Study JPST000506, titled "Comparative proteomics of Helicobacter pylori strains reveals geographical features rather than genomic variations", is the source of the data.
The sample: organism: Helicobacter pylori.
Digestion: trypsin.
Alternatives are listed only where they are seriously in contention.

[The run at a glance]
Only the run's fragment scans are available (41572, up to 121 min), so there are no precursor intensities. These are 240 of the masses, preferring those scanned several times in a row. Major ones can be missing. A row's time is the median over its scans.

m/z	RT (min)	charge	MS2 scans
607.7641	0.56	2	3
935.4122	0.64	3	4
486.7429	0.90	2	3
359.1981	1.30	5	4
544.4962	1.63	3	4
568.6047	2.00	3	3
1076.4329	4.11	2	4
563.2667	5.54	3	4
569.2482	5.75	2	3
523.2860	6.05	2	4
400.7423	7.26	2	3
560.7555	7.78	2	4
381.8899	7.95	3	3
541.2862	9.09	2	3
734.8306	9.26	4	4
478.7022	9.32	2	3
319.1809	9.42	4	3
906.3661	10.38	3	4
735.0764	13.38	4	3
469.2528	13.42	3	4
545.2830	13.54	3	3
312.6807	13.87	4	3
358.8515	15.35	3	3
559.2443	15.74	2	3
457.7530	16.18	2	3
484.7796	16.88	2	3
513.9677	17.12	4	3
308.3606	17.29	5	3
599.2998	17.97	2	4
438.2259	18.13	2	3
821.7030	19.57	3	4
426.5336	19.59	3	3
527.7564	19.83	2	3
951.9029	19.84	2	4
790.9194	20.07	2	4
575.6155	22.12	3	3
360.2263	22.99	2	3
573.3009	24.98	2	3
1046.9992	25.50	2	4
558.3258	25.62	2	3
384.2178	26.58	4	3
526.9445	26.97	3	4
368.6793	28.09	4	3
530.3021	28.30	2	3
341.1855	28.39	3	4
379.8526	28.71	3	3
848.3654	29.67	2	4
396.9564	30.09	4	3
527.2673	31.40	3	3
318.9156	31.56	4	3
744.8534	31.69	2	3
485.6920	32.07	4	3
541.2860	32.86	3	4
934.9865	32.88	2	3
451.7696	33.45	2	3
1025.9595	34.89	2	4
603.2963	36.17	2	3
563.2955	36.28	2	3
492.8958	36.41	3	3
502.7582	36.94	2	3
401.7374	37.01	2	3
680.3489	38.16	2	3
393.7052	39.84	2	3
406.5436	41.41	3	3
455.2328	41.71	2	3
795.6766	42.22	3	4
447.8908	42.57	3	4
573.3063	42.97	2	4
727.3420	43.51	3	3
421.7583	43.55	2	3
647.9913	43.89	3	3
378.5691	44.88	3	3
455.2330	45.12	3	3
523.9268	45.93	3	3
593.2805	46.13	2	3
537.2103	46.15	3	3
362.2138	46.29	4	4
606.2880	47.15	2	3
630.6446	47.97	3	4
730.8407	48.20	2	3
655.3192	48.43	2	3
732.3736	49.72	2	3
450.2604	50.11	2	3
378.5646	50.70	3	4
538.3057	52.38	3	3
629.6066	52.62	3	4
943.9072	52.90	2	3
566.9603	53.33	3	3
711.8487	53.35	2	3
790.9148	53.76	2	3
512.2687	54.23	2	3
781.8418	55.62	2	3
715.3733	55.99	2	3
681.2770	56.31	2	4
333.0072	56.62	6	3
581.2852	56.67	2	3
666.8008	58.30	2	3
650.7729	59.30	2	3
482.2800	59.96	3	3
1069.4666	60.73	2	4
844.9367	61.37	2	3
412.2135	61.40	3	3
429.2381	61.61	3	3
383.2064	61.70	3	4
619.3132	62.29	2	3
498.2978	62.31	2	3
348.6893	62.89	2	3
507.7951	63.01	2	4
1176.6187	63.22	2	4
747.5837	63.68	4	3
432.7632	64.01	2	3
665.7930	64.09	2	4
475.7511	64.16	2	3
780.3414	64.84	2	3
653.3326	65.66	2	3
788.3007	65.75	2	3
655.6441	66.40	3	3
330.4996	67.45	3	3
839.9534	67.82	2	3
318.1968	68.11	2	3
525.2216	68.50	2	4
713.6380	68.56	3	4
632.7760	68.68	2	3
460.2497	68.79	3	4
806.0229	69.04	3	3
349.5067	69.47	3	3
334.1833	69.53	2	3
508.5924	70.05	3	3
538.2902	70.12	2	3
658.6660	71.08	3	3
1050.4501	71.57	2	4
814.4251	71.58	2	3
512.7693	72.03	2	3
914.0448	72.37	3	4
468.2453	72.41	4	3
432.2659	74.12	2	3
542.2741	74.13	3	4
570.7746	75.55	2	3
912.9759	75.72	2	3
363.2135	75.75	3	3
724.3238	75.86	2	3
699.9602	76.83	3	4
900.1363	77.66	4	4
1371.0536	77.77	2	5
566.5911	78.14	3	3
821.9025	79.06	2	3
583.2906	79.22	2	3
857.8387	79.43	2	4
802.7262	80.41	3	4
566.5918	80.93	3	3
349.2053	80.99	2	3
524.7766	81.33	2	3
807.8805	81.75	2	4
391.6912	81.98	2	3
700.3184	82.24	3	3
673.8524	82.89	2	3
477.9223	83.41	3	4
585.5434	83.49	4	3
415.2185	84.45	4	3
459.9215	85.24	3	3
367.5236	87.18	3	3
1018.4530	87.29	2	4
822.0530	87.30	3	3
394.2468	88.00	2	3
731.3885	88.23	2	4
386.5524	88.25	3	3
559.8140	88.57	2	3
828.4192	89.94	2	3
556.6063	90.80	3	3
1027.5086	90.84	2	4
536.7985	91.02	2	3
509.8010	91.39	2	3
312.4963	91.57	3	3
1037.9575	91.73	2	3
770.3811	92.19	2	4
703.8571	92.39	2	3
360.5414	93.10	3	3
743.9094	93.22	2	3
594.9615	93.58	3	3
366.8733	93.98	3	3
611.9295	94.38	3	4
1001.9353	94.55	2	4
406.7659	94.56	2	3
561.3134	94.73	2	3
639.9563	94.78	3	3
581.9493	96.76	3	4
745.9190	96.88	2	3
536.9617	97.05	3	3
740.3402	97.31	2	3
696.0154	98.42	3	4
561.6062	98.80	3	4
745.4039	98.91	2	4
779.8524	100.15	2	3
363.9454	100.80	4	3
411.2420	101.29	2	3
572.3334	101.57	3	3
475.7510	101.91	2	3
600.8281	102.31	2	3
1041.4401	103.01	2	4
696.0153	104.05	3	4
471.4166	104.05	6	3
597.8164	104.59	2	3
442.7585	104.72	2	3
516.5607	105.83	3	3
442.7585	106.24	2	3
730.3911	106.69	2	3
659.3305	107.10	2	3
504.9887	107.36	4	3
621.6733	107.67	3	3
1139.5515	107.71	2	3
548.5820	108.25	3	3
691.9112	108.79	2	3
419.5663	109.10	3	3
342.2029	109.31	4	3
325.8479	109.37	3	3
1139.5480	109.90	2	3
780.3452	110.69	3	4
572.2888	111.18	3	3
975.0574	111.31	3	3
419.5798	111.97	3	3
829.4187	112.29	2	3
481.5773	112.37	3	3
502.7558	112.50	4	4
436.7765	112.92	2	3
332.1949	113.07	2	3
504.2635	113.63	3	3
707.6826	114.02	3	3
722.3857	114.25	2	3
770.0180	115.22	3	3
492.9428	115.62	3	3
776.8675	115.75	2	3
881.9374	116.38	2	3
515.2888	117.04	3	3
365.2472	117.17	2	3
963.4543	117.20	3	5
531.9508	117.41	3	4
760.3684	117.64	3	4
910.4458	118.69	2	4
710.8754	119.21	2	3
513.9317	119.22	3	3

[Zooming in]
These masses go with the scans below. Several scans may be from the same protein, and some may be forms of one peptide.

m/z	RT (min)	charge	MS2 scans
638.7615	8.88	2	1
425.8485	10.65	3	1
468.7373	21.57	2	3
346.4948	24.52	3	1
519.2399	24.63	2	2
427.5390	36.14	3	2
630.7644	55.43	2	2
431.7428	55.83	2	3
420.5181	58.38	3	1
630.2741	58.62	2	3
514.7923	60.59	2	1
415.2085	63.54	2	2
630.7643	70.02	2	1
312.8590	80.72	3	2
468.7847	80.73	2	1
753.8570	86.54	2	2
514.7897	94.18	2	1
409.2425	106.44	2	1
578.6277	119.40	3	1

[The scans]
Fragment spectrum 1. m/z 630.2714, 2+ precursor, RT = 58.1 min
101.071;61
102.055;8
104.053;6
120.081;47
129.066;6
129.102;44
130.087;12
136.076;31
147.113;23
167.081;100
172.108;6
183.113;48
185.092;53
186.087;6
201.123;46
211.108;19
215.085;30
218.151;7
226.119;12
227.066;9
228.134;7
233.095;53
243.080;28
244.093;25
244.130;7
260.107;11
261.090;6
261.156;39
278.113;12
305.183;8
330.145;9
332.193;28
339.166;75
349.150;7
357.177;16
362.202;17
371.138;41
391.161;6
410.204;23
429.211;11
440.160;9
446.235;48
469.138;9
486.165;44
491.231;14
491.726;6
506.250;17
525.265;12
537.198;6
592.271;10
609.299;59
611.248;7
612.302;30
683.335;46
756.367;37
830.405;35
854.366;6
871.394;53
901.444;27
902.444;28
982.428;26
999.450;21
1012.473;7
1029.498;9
Annotation: y1+ +K 147.113, y2+ +N 261.156, y3+ +A 332.193, y4+ +N 446.235, y5+ +Y 609.299, y6+ +F 756.367, y7+ +D 871.394, y8+ +Q 999.450, b2+ +EM 261.090, y1-H2O+ 129.102, y1-NH3+ 130.087, y2-NH3+ 244.130, y4-NH3+ 429.211, y5-NH3+ 592.271, y7-NH3+ 854.366, y8-NH3+ 982.428, b2-H2O+ 243.080, b3-H2O+ 371.138, b4-H2O+ 486.165, a1+ 102.055, a2+ 233.095, internal-NA 186.087, internal-QD 244.093, internal-MQ 260.107, internal-YN 278.113, internal-YNA 349.150, internal-QDF 391.161, Imm-Q 101.071, Imm-M 104.053, Imm-F 120.081, Imm-Y 136.076
Top candidate: EMQDFYNANK (0.99)
Another precursor seems to contribute: EVQAFASYGSAK, 2+, precursor 629.31. Ions: y2+ 218.151, y3+ 305.183, b3+ 357.177, y4+ 362.202, y5+ 525.265, y6+ 612.302, y7+ 683.335, y8+ 830.405, y9+ 901.444, y10+ 1029.498

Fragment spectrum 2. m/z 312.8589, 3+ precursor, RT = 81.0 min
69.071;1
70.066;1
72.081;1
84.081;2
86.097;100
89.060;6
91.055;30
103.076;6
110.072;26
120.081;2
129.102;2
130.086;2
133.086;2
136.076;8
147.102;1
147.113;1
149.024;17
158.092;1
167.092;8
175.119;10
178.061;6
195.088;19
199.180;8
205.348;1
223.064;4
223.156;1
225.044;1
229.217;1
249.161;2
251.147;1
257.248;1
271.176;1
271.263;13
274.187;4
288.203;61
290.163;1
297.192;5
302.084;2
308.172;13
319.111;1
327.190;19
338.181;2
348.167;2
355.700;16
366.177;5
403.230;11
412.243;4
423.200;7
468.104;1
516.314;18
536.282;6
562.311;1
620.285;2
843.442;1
Annotation: y1+ +R 175.119, y2+ +L 288.203, y3+ +D 403.230, y4+ +I 516.314, y5++ +H 327.190, y6++ +G 355.700, y7++ +L 412.243, y1-NH3+ 158.092, y2-NH3+ 271.176, a2+ 199.180, internal-GH-CO 167.092, internal-GH 195.088, internal-LGH 308.172, internal-HID 366.177, internal-GHID 423.200, Imm-L/I 86.097, Imm-H 110.072
Top candidate: LLGHIDLR (0.99)

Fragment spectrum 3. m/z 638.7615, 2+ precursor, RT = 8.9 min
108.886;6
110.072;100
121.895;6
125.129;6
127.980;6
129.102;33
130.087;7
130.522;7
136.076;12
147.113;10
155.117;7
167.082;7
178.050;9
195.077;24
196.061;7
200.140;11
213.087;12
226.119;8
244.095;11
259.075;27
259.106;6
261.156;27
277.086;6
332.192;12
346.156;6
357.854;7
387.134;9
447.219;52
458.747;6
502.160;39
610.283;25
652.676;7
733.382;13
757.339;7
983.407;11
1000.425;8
Annotation: y1+ +K 147.113, y2+ +N 261.156, y3+ +A 332.192, y4+ +D 447.219, y5+ +Y 610.283, y8+ +QDF 1000.425, b2+ +EM(+15.99) 277.086, y1-H2O+ 129.102, y1-NH3+ 130.087, y8-NH3+ 983.407, b2-CH4SO+ 213.087, b2-H2O+ 259.075, b3-H2O+ 387.134, b4-H2O+ 502.160, internal-QD 244.095, Imm-Y 136.076
Top candidate: EM(+15.99)QDFYDANK (0.99)

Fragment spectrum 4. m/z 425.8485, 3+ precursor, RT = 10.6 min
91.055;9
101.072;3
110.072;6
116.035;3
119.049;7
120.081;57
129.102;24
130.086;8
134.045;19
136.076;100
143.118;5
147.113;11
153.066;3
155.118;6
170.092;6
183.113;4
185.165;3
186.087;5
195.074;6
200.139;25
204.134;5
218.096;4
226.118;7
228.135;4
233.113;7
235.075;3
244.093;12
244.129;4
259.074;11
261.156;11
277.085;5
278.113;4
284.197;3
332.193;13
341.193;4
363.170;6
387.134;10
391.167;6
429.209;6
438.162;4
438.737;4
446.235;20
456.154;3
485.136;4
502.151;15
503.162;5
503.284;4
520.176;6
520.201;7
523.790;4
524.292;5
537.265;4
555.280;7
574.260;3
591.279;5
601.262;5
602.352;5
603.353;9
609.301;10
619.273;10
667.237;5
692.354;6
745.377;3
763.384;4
Against scan 1, this peptide measures about 16.00 Da heavier. Recurring here: that scan's y1+, y2+, y3+, y4+ and y5+. Shifted by that mass: that scan's b2+ to 277.085.
Annotation: y1+ +K 147.113, y2+ +N 261.156, y3+ +A 332.193, y4+ +N 446.235, y5+ +Y 609.301, b2+ +EM(+15.99) 277.085, b4+ +QD 520.176, b5+ +F 667.237, y1-H2O+ 129.102, y1-NH3+ 130.086, y2-NH3+ 244.129, y4-NH3+ 429.209, b2-H2O+ 259.074, b3-H2O+ 387.134, internal-NA 186.087, internal-QD 244.093, internal-YN 278.113, Imm-Q 101.072, Imm-F 120.081, Imm-Y 136.076
Top candidate: EM(+15.99)QDFYNANK (0.99)

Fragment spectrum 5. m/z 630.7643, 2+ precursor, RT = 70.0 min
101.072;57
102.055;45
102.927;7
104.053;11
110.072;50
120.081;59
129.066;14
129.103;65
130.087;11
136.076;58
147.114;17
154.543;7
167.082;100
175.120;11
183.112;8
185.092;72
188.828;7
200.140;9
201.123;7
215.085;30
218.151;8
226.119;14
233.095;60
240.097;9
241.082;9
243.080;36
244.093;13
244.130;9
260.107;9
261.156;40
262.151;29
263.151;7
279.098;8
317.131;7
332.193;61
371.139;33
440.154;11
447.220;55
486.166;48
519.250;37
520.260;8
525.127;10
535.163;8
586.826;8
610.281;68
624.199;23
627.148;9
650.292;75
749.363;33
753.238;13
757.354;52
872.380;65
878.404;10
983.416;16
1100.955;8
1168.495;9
Relative to scan 3, this peptide measures about 15.99 Da lighter. Shared peaks include scan 3's y1+, y2+, y3+, y4+ and y5+.
Annotation: y1+ +K 147.114, y2+ +N 261.156, y3+ +A 332.193, y4+ +D 447.220, y5+ +Y 610.281, y6+ +F 757.354, y7+ +D 872.380, y1-H2O+ 129.103, y1-NH3+ 130.087, y2-NH3+ 244.130, y8-NH3+ 983.416, b2-H2O+ 243.080, b3-H2O+ 371.139, b4-H2O+ 486.166, a1+ 102.055, a2+ 233.095, internal-QD 244.093, internal-MQ 260.107, internal-YD 279.098, Imm-Q 101.072, Imm-M 104.053, Imm-F 120.081, Imm-Y 136.076
Top candidate: EMQDFYDANK (0.99)

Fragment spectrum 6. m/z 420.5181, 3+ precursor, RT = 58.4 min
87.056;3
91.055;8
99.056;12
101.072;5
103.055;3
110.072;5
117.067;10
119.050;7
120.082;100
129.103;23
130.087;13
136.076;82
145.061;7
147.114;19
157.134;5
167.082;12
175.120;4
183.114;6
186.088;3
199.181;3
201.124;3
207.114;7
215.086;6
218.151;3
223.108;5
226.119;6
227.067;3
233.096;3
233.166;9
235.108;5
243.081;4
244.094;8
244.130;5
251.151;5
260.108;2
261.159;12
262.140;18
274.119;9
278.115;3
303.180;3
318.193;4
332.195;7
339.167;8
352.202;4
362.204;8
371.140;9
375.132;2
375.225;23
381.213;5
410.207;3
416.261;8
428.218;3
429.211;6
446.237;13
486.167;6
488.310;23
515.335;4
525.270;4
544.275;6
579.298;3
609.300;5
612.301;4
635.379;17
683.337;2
Same neutral mass as scan 1, in a different charge state and at about the same time. Shared peaks include scan 1's y1+, y2+, y3+, y4+ and y5+.
Annotation: y1+ +K 147.114, y2+ +N 261.159, y3+ +A 332.195, y4+ +N 446.237, y5+ +Y 609.300, y1-H2O+ 129.103, y1-NH3+ 130.087, y2-NH3+ 244.130, y4-NH3+ 429.211, b2-H2O+ 243.081, b3-H2O+ 371.140, b4-H2O+ 486.167, a2+ 233.096, internal-NA 186.088, internal-QD 244.094, internal-MQ 260.108, internal-YN 278.115, internal-MQD 375.132, Imm-N 87.056, Imm-Q 101.072, Imm-F 120.082, Imm-Y 136.076
Top candidate: EMQDFYNANK (0.99)
Another precursor seems to contribute: EVQAFASYGSAK, 3+, precursor 419.88. Ions: y2+ 218.151, y4+ 362.204, b4+ 428.218, y5+ 525.270, y6+ 612.301, y7+ 683.337

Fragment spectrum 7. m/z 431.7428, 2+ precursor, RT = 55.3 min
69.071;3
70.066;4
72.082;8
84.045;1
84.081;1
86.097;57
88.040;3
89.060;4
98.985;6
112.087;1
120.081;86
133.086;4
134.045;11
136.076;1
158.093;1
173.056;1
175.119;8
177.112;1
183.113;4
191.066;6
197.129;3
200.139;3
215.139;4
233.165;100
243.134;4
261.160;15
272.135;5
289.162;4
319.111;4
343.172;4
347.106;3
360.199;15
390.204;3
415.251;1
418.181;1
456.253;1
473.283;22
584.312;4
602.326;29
Annotation: y1+ +R 175.119, y2+ +N 289.162, y3+ +A 360.199, y4+ +L 473.283, y5+ +E 602.326, b2+ +FI 261.160, b3+ +E 390.204, y1-NH3+ 158.093, y2-NH3+ 272.135, y3-NH3+ 343.172, y4-NH3+ 456.253, y5-H2O+ 584.312, a2+ 233.165, internal-IE-CO 215.139, internal-IE 243.134, Imm-E-H2O 84.045, Imm-L/I 86.097, Imm-R-NH3 112.087, Imm-F 120.081
Top candidate: FIELANR (0.99)

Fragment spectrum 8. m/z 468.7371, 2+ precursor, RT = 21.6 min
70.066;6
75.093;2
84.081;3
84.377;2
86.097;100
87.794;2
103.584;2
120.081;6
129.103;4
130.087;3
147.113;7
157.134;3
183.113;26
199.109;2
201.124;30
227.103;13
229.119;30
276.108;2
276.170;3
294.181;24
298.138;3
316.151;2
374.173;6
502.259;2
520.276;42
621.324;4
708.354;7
Annotation: y1+ +K 147.113, y2+ +F 294.181, y4+ +PE 520.276, y5+ +T 621.324, y6+ +S 708.354, b2+ +LD 229.119, b3+ +S 316.151, y1-H2O+ 129.103, y1-NH3+ 130.087, y2-H2O+ 276.170, b3-H2O+ 298.138, a2+ 201.124, internal-TP 199.109, internal-PE 227.103, internal-PEF 374.173, Imm-P 70.066, Imm-K-NH3 84.081, Imm-L/I 86.097, Imm-F 120.081
Top candidate: LDSTPEFK (0.99)

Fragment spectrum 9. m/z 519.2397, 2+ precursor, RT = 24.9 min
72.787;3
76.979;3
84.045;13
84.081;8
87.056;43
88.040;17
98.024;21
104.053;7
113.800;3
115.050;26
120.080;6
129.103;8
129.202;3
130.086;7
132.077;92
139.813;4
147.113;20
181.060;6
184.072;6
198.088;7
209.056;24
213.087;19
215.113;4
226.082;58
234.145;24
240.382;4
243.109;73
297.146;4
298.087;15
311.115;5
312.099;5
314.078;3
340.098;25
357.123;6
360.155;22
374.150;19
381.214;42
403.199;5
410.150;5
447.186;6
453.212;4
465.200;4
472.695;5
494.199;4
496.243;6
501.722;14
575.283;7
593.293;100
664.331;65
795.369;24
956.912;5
Annotation: y1+ +K 147.113, y2+ +S 234.145, y3+ +F 381.214, y4+ +D 496.243, y5+ +P 593.293, y5++ 297.146, y6+ +A 664.331, y7+ +M 795.369, b2+ +NQ 243.109, b3+ +M 374.150, y1-H2O+ 129.103, y1-NH3+ 130.086, y5-H2O+ 575.283, y8-H2O++ 453.212, b2-NH3+ 226.082, b3-NH3+ 357.123, a1+ 87.056, a2+ 215.113, internal-PD 213.087, internal-PDF 360.155, internal-PDFS 447.186, Imm-Q-NH3 84.045, Imm-K-NH3 84.081, Imm-D 88.040, Imm-M 104.053, Imm-F 120.080
Top candidate: NQMAPDFSK (0.99)

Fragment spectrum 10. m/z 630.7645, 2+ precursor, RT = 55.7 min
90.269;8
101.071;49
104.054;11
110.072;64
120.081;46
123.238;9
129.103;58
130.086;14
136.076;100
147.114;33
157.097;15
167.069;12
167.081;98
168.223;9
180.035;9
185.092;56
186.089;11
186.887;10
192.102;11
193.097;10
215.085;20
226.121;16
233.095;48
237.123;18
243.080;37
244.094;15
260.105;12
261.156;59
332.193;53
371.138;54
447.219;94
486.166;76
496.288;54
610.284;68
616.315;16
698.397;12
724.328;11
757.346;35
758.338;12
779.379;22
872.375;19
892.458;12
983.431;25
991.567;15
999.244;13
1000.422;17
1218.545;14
Same precursor as scan 5, but 14 min earlier. Recurring here: that scan's y1+, y2+, y3+, y4+, y5+, y6+ and y7+.
Annotation: y1+ +K 147.114, y2+ +N 261.156, y3+ +A 332.193, y4+ +D 447.219, y5+ +Y 610.284, y6+ +F 757.346, y7+ +D 872.375, y8+ +Q 1000.422, y1-H2O+ 129.103, y1-NH3+ 130.086, b2-H2O+ 243.080, b3-H2O+ 371.138, b4-H2O+ 486.166, a2+ 233.095, internal-AN 186.089, internal-QD 244.094, internal-MQ 260.105, Imm-Q 101.071, Imm-M 104.054, Imm-F 120.081, Imm-Y 136.076
Top candidate: EMQDFYDANK (0.99)

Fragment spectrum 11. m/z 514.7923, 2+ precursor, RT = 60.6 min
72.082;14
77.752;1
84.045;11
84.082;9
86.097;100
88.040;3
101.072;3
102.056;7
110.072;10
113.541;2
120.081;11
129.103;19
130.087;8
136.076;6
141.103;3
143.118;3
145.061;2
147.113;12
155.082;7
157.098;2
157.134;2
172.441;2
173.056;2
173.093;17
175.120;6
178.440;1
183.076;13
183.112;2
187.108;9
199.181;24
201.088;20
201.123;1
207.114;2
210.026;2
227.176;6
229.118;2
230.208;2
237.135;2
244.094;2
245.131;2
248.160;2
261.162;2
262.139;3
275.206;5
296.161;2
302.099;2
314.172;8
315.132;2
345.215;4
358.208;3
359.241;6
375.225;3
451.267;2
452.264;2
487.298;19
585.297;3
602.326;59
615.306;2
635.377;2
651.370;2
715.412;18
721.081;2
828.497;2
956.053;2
Annotation: y1+ +R 175.120, y3+ +AI 359.241, y4+ +Q 487.298, y5+ +D 602.326, y6+ +I 715.412, y6++ 358.208, y7+ +L 828.497, b2+ +EA 201.088, b3+ +L 314.172, y5-NH3+ 585.297, b2-H2O+ 183.076, b3-H2O+ 296.161, a1+ 102.056, a2+ 173.093, internal-LI-CO 199.181, internal-ID-CO 201.123, internal-LI 227.176, internal-ID 229.118, internal-DQ 244.094, internal-DQA 315.132, Imm-E-H2O 84.045, Imm-L/I 86.097, Imm-D 88.040, Imm-Q 101.072
Top candidate: EALIDQAIR (0.99)

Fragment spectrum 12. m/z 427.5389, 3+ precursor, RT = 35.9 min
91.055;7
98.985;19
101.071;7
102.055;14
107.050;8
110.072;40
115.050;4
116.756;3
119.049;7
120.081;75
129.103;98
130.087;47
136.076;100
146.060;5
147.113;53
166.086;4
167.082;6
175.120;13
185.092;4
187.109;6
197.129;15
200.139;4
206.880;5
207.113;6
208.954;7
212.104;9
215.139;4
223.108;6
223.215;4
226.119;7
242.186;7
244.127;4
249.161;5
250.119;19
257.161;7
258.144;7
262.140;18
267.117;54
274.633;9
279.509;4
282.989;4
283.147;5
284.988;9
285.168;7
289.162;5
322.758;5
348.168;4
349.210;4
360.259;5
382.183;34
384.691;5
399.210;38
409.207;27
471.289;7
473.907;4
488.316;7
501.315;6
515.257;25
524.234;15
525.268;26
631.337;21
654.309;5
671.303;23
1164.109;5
Annotation: y1+ +K 147.113, y2+ +D 262.140, y3+ +F 409.207, y4+ +D 524.234, y5+ +F 671.303, b2+ +QR 285.168, b3+ +N 399.210, y1-H2O+ 129.103, y1-NH3+ 130.087, y2-H2O+ 244.127, b3-NH3+ 382.183, a1+ 101.071, Imm-F 120.081
Top candidate: QRNPNFDFDK (0.99)

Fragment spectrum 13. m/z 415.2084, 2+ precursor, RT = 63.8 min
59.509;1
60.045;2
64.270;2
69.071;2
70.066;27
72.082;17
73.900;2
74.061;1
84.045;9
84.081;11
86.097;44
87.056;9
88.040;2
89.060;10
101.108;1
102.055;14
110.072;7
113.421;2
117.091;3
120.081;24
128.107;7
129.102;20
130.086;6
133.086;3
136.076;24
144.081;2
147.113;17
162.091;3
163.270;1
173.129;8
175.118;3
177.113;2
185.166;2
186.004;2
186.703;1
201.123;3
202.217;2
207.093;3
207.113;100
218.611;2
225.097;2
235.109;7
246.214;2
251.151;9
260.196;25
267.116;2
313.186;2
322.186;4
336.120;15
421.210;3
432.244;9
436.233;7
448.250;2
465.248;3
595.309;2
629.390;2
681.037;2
Annotation: y1+ +K 147.113, y2+ +L 260.196, y4+ +GD 432.244, y5+ +Y 595.309, b2+ +SF 235.109, y1-H2O+ 129.102, y1-NH3+ 130.086, a1+ 60.045, a2+ 207.113, internal-YGD 336.120, Imm-K-NH3 84.081, Imm-L/I 86.097, Imm-D 88.040, Imm-K 101.108, Imm-F 120.081, Imm-Y 136.076
Top candidate: SFYGDLK (0.90)

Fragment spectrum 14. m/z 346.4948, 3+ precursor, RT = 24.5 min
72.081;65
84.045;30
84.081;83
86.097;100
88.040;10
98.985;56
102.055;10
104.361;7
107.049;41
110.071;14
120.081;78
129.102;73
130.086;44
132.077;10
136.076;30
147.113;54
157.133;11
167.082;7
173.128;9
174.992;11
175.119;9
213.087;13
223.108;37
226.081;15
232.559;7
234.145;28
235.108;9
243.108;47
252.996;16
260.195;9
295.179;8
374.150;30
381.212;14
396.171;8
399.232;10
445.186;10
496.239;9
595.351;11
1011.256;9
Same neutral mass as scan 9, at another charge and at about the same time. The peaks in common include that scan's b2+, b3+, y1+, y2+, y3+ and y4+.
Annotation: y1+ +K 147.113, y2+ +S 234.145, y3+ +F 381.212, y4+ +D 496.239, b2+ +NQ 243.108, b3+ +M 374.150, b4+ +A 445.186, y1-H2O+ 129.102, y1-NH3+ 130.086, b2-NH3+ 226.081, Imm-Q-NH3 84.045, Imm-K-NH3 84.081, Imm-D 88.040, Imm-F 120.081
Top candidate: NQMAPDFSK (0.99)

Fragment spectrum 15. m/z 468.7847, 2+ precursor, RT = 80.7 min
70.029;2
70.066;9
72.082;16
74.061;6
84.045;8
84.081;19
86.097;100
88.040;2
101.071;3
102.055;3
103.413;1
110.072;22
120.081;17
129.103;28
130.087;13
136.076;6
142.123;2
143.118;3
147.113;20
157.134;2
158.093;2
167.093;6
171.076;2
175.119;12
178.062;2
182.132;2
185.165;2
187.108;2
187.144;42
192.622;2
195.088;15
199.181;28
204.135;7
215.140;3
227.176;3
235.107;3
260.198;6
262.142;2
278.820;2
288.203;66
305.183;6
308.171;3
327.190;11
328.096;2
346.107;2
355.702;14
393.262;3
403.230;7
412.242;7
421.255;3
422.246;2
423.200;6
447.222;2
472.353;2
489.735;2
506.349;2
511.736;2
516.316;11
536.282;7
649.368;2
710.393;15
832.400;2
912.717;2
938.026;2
Same neutral mass as scan 2, in a different charge state and at about the same time. The peaks in common include that scan's y1+, y2+, y3+, y4+, y5++, y6++ and y7++.
Annotation: y1+ +R 175.119, y2+ +L 288.203, y3+ +D 403.230, y4+ +I 516.316, y5++ +H 327.190, y6+ +G 710.393, y6++ 355.702, y7++ +L 412.242, b2+ +LL 227.176, b4+ +GH 421.255, b6+ +ID 649.368, y1-NH3+ 158.093, a2+ 199.181, a4+ 393.262, internal-GH-CO 167.093, internal-GH 195.088, internal-LGH 308.171, internal-GHID 423.200, Imm-L/I 86.097, Imm-D 88.040, Imm-H 110.072
Top candidate: LLGHIDLR (0.99)

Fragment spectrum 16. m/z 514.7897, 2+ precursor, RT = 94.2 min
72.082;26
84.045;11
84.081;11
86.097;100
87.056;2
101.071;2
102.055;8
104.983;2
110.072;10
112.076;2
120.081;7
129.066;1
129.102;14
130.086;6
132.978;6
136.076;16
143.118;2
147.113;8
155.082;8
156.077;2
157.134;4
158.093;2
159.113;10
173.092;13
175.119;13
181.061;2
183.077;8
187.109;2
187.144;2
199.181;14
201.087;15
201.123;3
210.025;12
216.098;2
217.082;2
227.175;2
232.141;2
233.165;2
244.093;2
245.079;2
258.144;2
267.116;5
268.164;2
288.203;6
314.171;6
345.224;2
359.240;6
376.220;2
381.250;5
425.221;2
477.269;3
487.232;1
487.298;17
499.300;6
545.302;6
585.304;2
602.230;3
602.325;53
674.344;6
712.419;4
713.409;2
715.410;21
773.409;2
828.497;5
Same precursor as scan 11, but 34 min later. Shared peaks include scan 11's b2+, b3+, y1+, y3+, y4+, y5+, y6+ and y7+.
Annotation: y1+ +R 175.119, y2+ +I 288.203, y3+ +A 359.240, y4+ +Q 487.298, y5+ +D 602.325, y6+ +I 715.410, y7+ +L 828.497, b2+ +EA 201.087, b3+ +L 314.171, y1-NH3+ 158.093, y5-NH3+ 585.304, b2-H2O+ 183.077, a1+ 102.055, a2+ 173.092, internal-LI-CO 199.181, internal-DQ-CO 216.098, internal-LI 227.175, internal-DQ 244.093, Imm-E-H2O 84.045, Imm-L/I 86.097, Imm-Q 101.071
Top candidate: EALIDQAIR (0.99)

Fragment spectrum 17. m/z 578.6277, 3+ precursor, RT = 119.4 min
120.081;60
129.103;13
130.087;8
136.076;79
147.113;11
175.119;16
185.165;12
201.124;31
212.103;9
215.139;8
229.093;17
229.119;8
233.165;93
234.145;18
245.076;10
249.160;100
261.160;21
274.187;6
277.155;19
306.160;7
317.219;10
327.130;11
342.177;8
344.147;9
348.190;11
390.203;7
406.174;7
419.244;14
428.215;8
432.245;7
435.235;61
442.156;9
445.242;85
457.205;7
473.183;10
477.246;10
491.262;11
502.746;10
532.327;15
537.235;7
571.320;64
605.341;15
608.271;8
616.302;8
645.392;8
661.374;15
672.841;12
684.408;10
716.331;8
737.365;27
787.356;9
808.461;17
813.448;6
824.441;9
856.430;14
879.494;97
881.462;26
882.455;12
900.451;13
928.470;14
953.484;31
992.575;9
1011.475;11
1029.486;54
Annotation: y1+ +K 147.113, y2+ +S 234.145, y3+ +N 348.190, y4+ +P 445.242, y11++ 616.302, y12++ +L 672.841, y13++ +E 737.365, b2+ +FI 261.160, b3+ +E 390.203, y1-H2O+ 129.103, y1-NH3+ 130.087, y4-NH3+ 428.215, a2+ 233.165, internal-DPN 327.130, Imm-F 120.081
Top candidate: FIELAN(+0.98)RDTIDPNSK (0.90)

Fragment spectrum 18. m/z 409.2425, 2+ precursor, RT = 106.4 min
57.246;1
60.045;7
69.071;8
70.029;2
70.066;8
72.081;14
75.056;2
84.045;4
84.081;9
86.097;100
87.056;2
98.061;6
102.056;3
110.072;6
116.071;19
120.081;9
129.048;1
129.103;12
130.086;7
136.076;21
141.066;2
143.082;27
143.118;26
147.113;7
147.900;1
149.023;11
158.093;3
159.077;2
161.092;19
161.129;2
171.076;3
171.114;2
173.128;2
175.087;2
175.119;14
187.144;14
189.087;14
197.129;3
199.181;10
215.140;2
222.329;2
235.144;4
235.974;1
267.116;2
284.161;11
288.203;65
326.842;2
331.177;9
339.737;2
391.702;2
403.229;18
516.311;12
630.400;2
Annotation: y1+ +R 175.119, y2+ +L 288.203, y3+ +D 403.229, y4+ +L 516.311, b2+ +ST 189.087, y1-NH3+ 158.093, b2-H2O+ 171.076, b3-H2O+ 284.161, a1+ 60.045, a2+ 161.092, internal-TI-CO 187.144, internal-TI-H2O 197.129, internal-TI 215.140, Imm-L/I 86.097
Top candidate: STILDLR (0.98)

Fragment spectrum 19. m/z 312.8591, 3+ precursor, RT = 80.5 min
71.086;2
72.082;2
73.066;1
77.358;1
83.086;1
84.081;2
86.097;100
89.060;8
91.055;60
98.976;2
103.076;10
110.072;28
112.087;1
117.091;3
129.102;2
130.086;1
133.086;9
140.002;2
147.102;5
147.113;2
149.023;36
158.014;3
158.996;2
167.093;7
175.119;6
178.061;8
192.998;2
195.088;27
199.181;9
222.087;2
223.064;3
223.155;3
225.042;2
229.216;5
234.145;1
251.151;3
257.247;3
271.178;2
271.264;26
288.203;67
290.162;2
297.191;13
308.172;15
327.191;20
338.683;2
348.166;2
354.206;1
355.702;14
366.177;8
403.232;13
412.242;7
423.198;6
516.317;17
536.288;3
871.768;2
Same precursor as scan 2. The peaks in common include that scan's y1+, y2+, y3+, y4+, y5++, y6++ and y7++.
Annotation: y1+ +R 175.119, y2+ +L 288.203, y3+ +D 403.232, y4+ +I 516.317, y5++ +H 327.191, y6++ +G 355.702, y7++ +L 412.242, y2-NH3+ 271.178, a2+ 199.181, internal-GH-CO 167.093, internal-GH 195.088, internal-HI-CO 223.155, internal-HI 251.151, internal-LGH 308.172, internal-HID 366.177, internal-GHID 423.198, Imm-L/I 86.097, Imm-H 110.072, Imm-R-NH3 112.087
Top candidate: LLGHIDLR (0.99)

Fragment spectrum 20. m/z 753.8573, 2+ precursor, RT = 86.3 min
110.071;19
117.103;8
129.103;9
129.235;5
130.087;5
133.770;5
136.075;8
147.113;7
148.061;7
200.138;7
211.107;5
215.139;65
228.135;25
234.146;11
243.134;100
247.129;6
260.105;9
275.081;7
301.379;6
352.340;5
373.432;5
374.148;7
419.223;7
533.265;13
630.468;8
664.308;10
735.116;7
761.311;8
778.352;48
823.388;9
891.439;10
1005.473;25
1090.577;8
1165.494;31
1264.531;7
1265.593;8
Annotation: y1+ +K 147.113, y2+ +S 234.146, y4+ +NA 419.223, y5+ +N 533.265, y6+ +M 664.308, y7+ +N 778.352, y8+ +I 891.439, y9+ +N 1005.473, y10+ +C(+57.02) 1165.494, b2+ +LE 243.134, y1-H2O+ 129.103, y1-NH3+ 130.087, y7-NH3+ 761.311, a2+ 215.139, internal-NI-CO 200.138, internal-NI 228.135, internal-VC(+57.02) 260.105, internal-C(+57.02)N 275.081, internal-VC(+57.02)N 374.148
Top candidate: LEVC(+57.02)NINMNNASK (0.99)

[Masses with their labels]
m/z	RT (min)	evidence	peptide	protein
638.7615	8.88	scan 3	EM(+15.99)QDFYDANK	HP_0175 (or a close relative)
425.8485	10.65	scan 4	EM(+15.99)QDFYNANK	HP_0175 (or a close relative)
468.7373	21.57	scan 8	LDSTPEFK	HP_0175
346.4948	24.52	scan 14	NQMAPDFSK	HP_0175 (or a close relative)
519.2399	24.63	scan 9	NQMAPDFSK	HP_0175 (or a close relative)
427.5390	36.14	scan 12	QRNPNFDFDK	HP_0175 (or a close relative)
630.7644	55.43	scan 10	EMQDFYDANK	HP_0175 (or a close relative)
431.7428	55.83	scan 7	FIELANR	HP_0175 (or a close relative)
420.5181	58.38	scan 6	EMQDFYNANK	HP_0175 (or a close relative)
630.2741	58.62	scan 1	EMQDFYNANK	HP_0175 (or a close relative)
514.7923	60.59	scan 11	EALIDQAIR	HP_0175
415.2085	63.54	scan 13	SFYGDLK	ABC transporter ATP-binding protein (A0AAW9KD54)
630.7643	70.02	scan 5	EMQDFYDANK	HP_0175 (or a close relative)
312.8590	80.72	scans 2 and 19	LLGHIDLR	ABC transporter ATP-binding protein (A0AAW9KD54)
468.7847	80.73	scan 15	LLGHIDLR	ABC transporter ATP-binding protein (A0AAW9KD54)
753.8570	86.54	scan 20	LEVC(+57.02)NINMNNASK	ABC transporter ATP-binding protein (A0AAW9KD54)
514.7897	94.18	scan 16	EALIDQAIR	HP_0175
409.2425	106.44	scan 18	STILDLR	ABC transporter ATP-binding protein (A0AAW9KD54)
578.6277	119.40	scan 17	FIELAN(+0.98)RDTIDPNSK	HP_0175 (or a close relative)

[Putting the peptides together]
- Scans 1, 3, 4, 5, 6, 7, 8, 9, 10, 11, 12, 14, 16 and 17: 8 peptides of Putative peptidyl-prolyl cis-trans isomerase HP_0175 (HP_0175, P56112). These scans cover residues 63-72, 79-87, 100-107, 139-148, 189-203 and 217-225 of its 299 residues. 6 of the peptides could also come from a close relative.
- Scans 2, 13, 15, 18, 19 and 20: 4 peptides of ABC transporter ATP-binding protein (RGC63_05405, A0AAW9KD54). These scans cover residues 50-56, 62-81 and 124-131 of its 223 residues.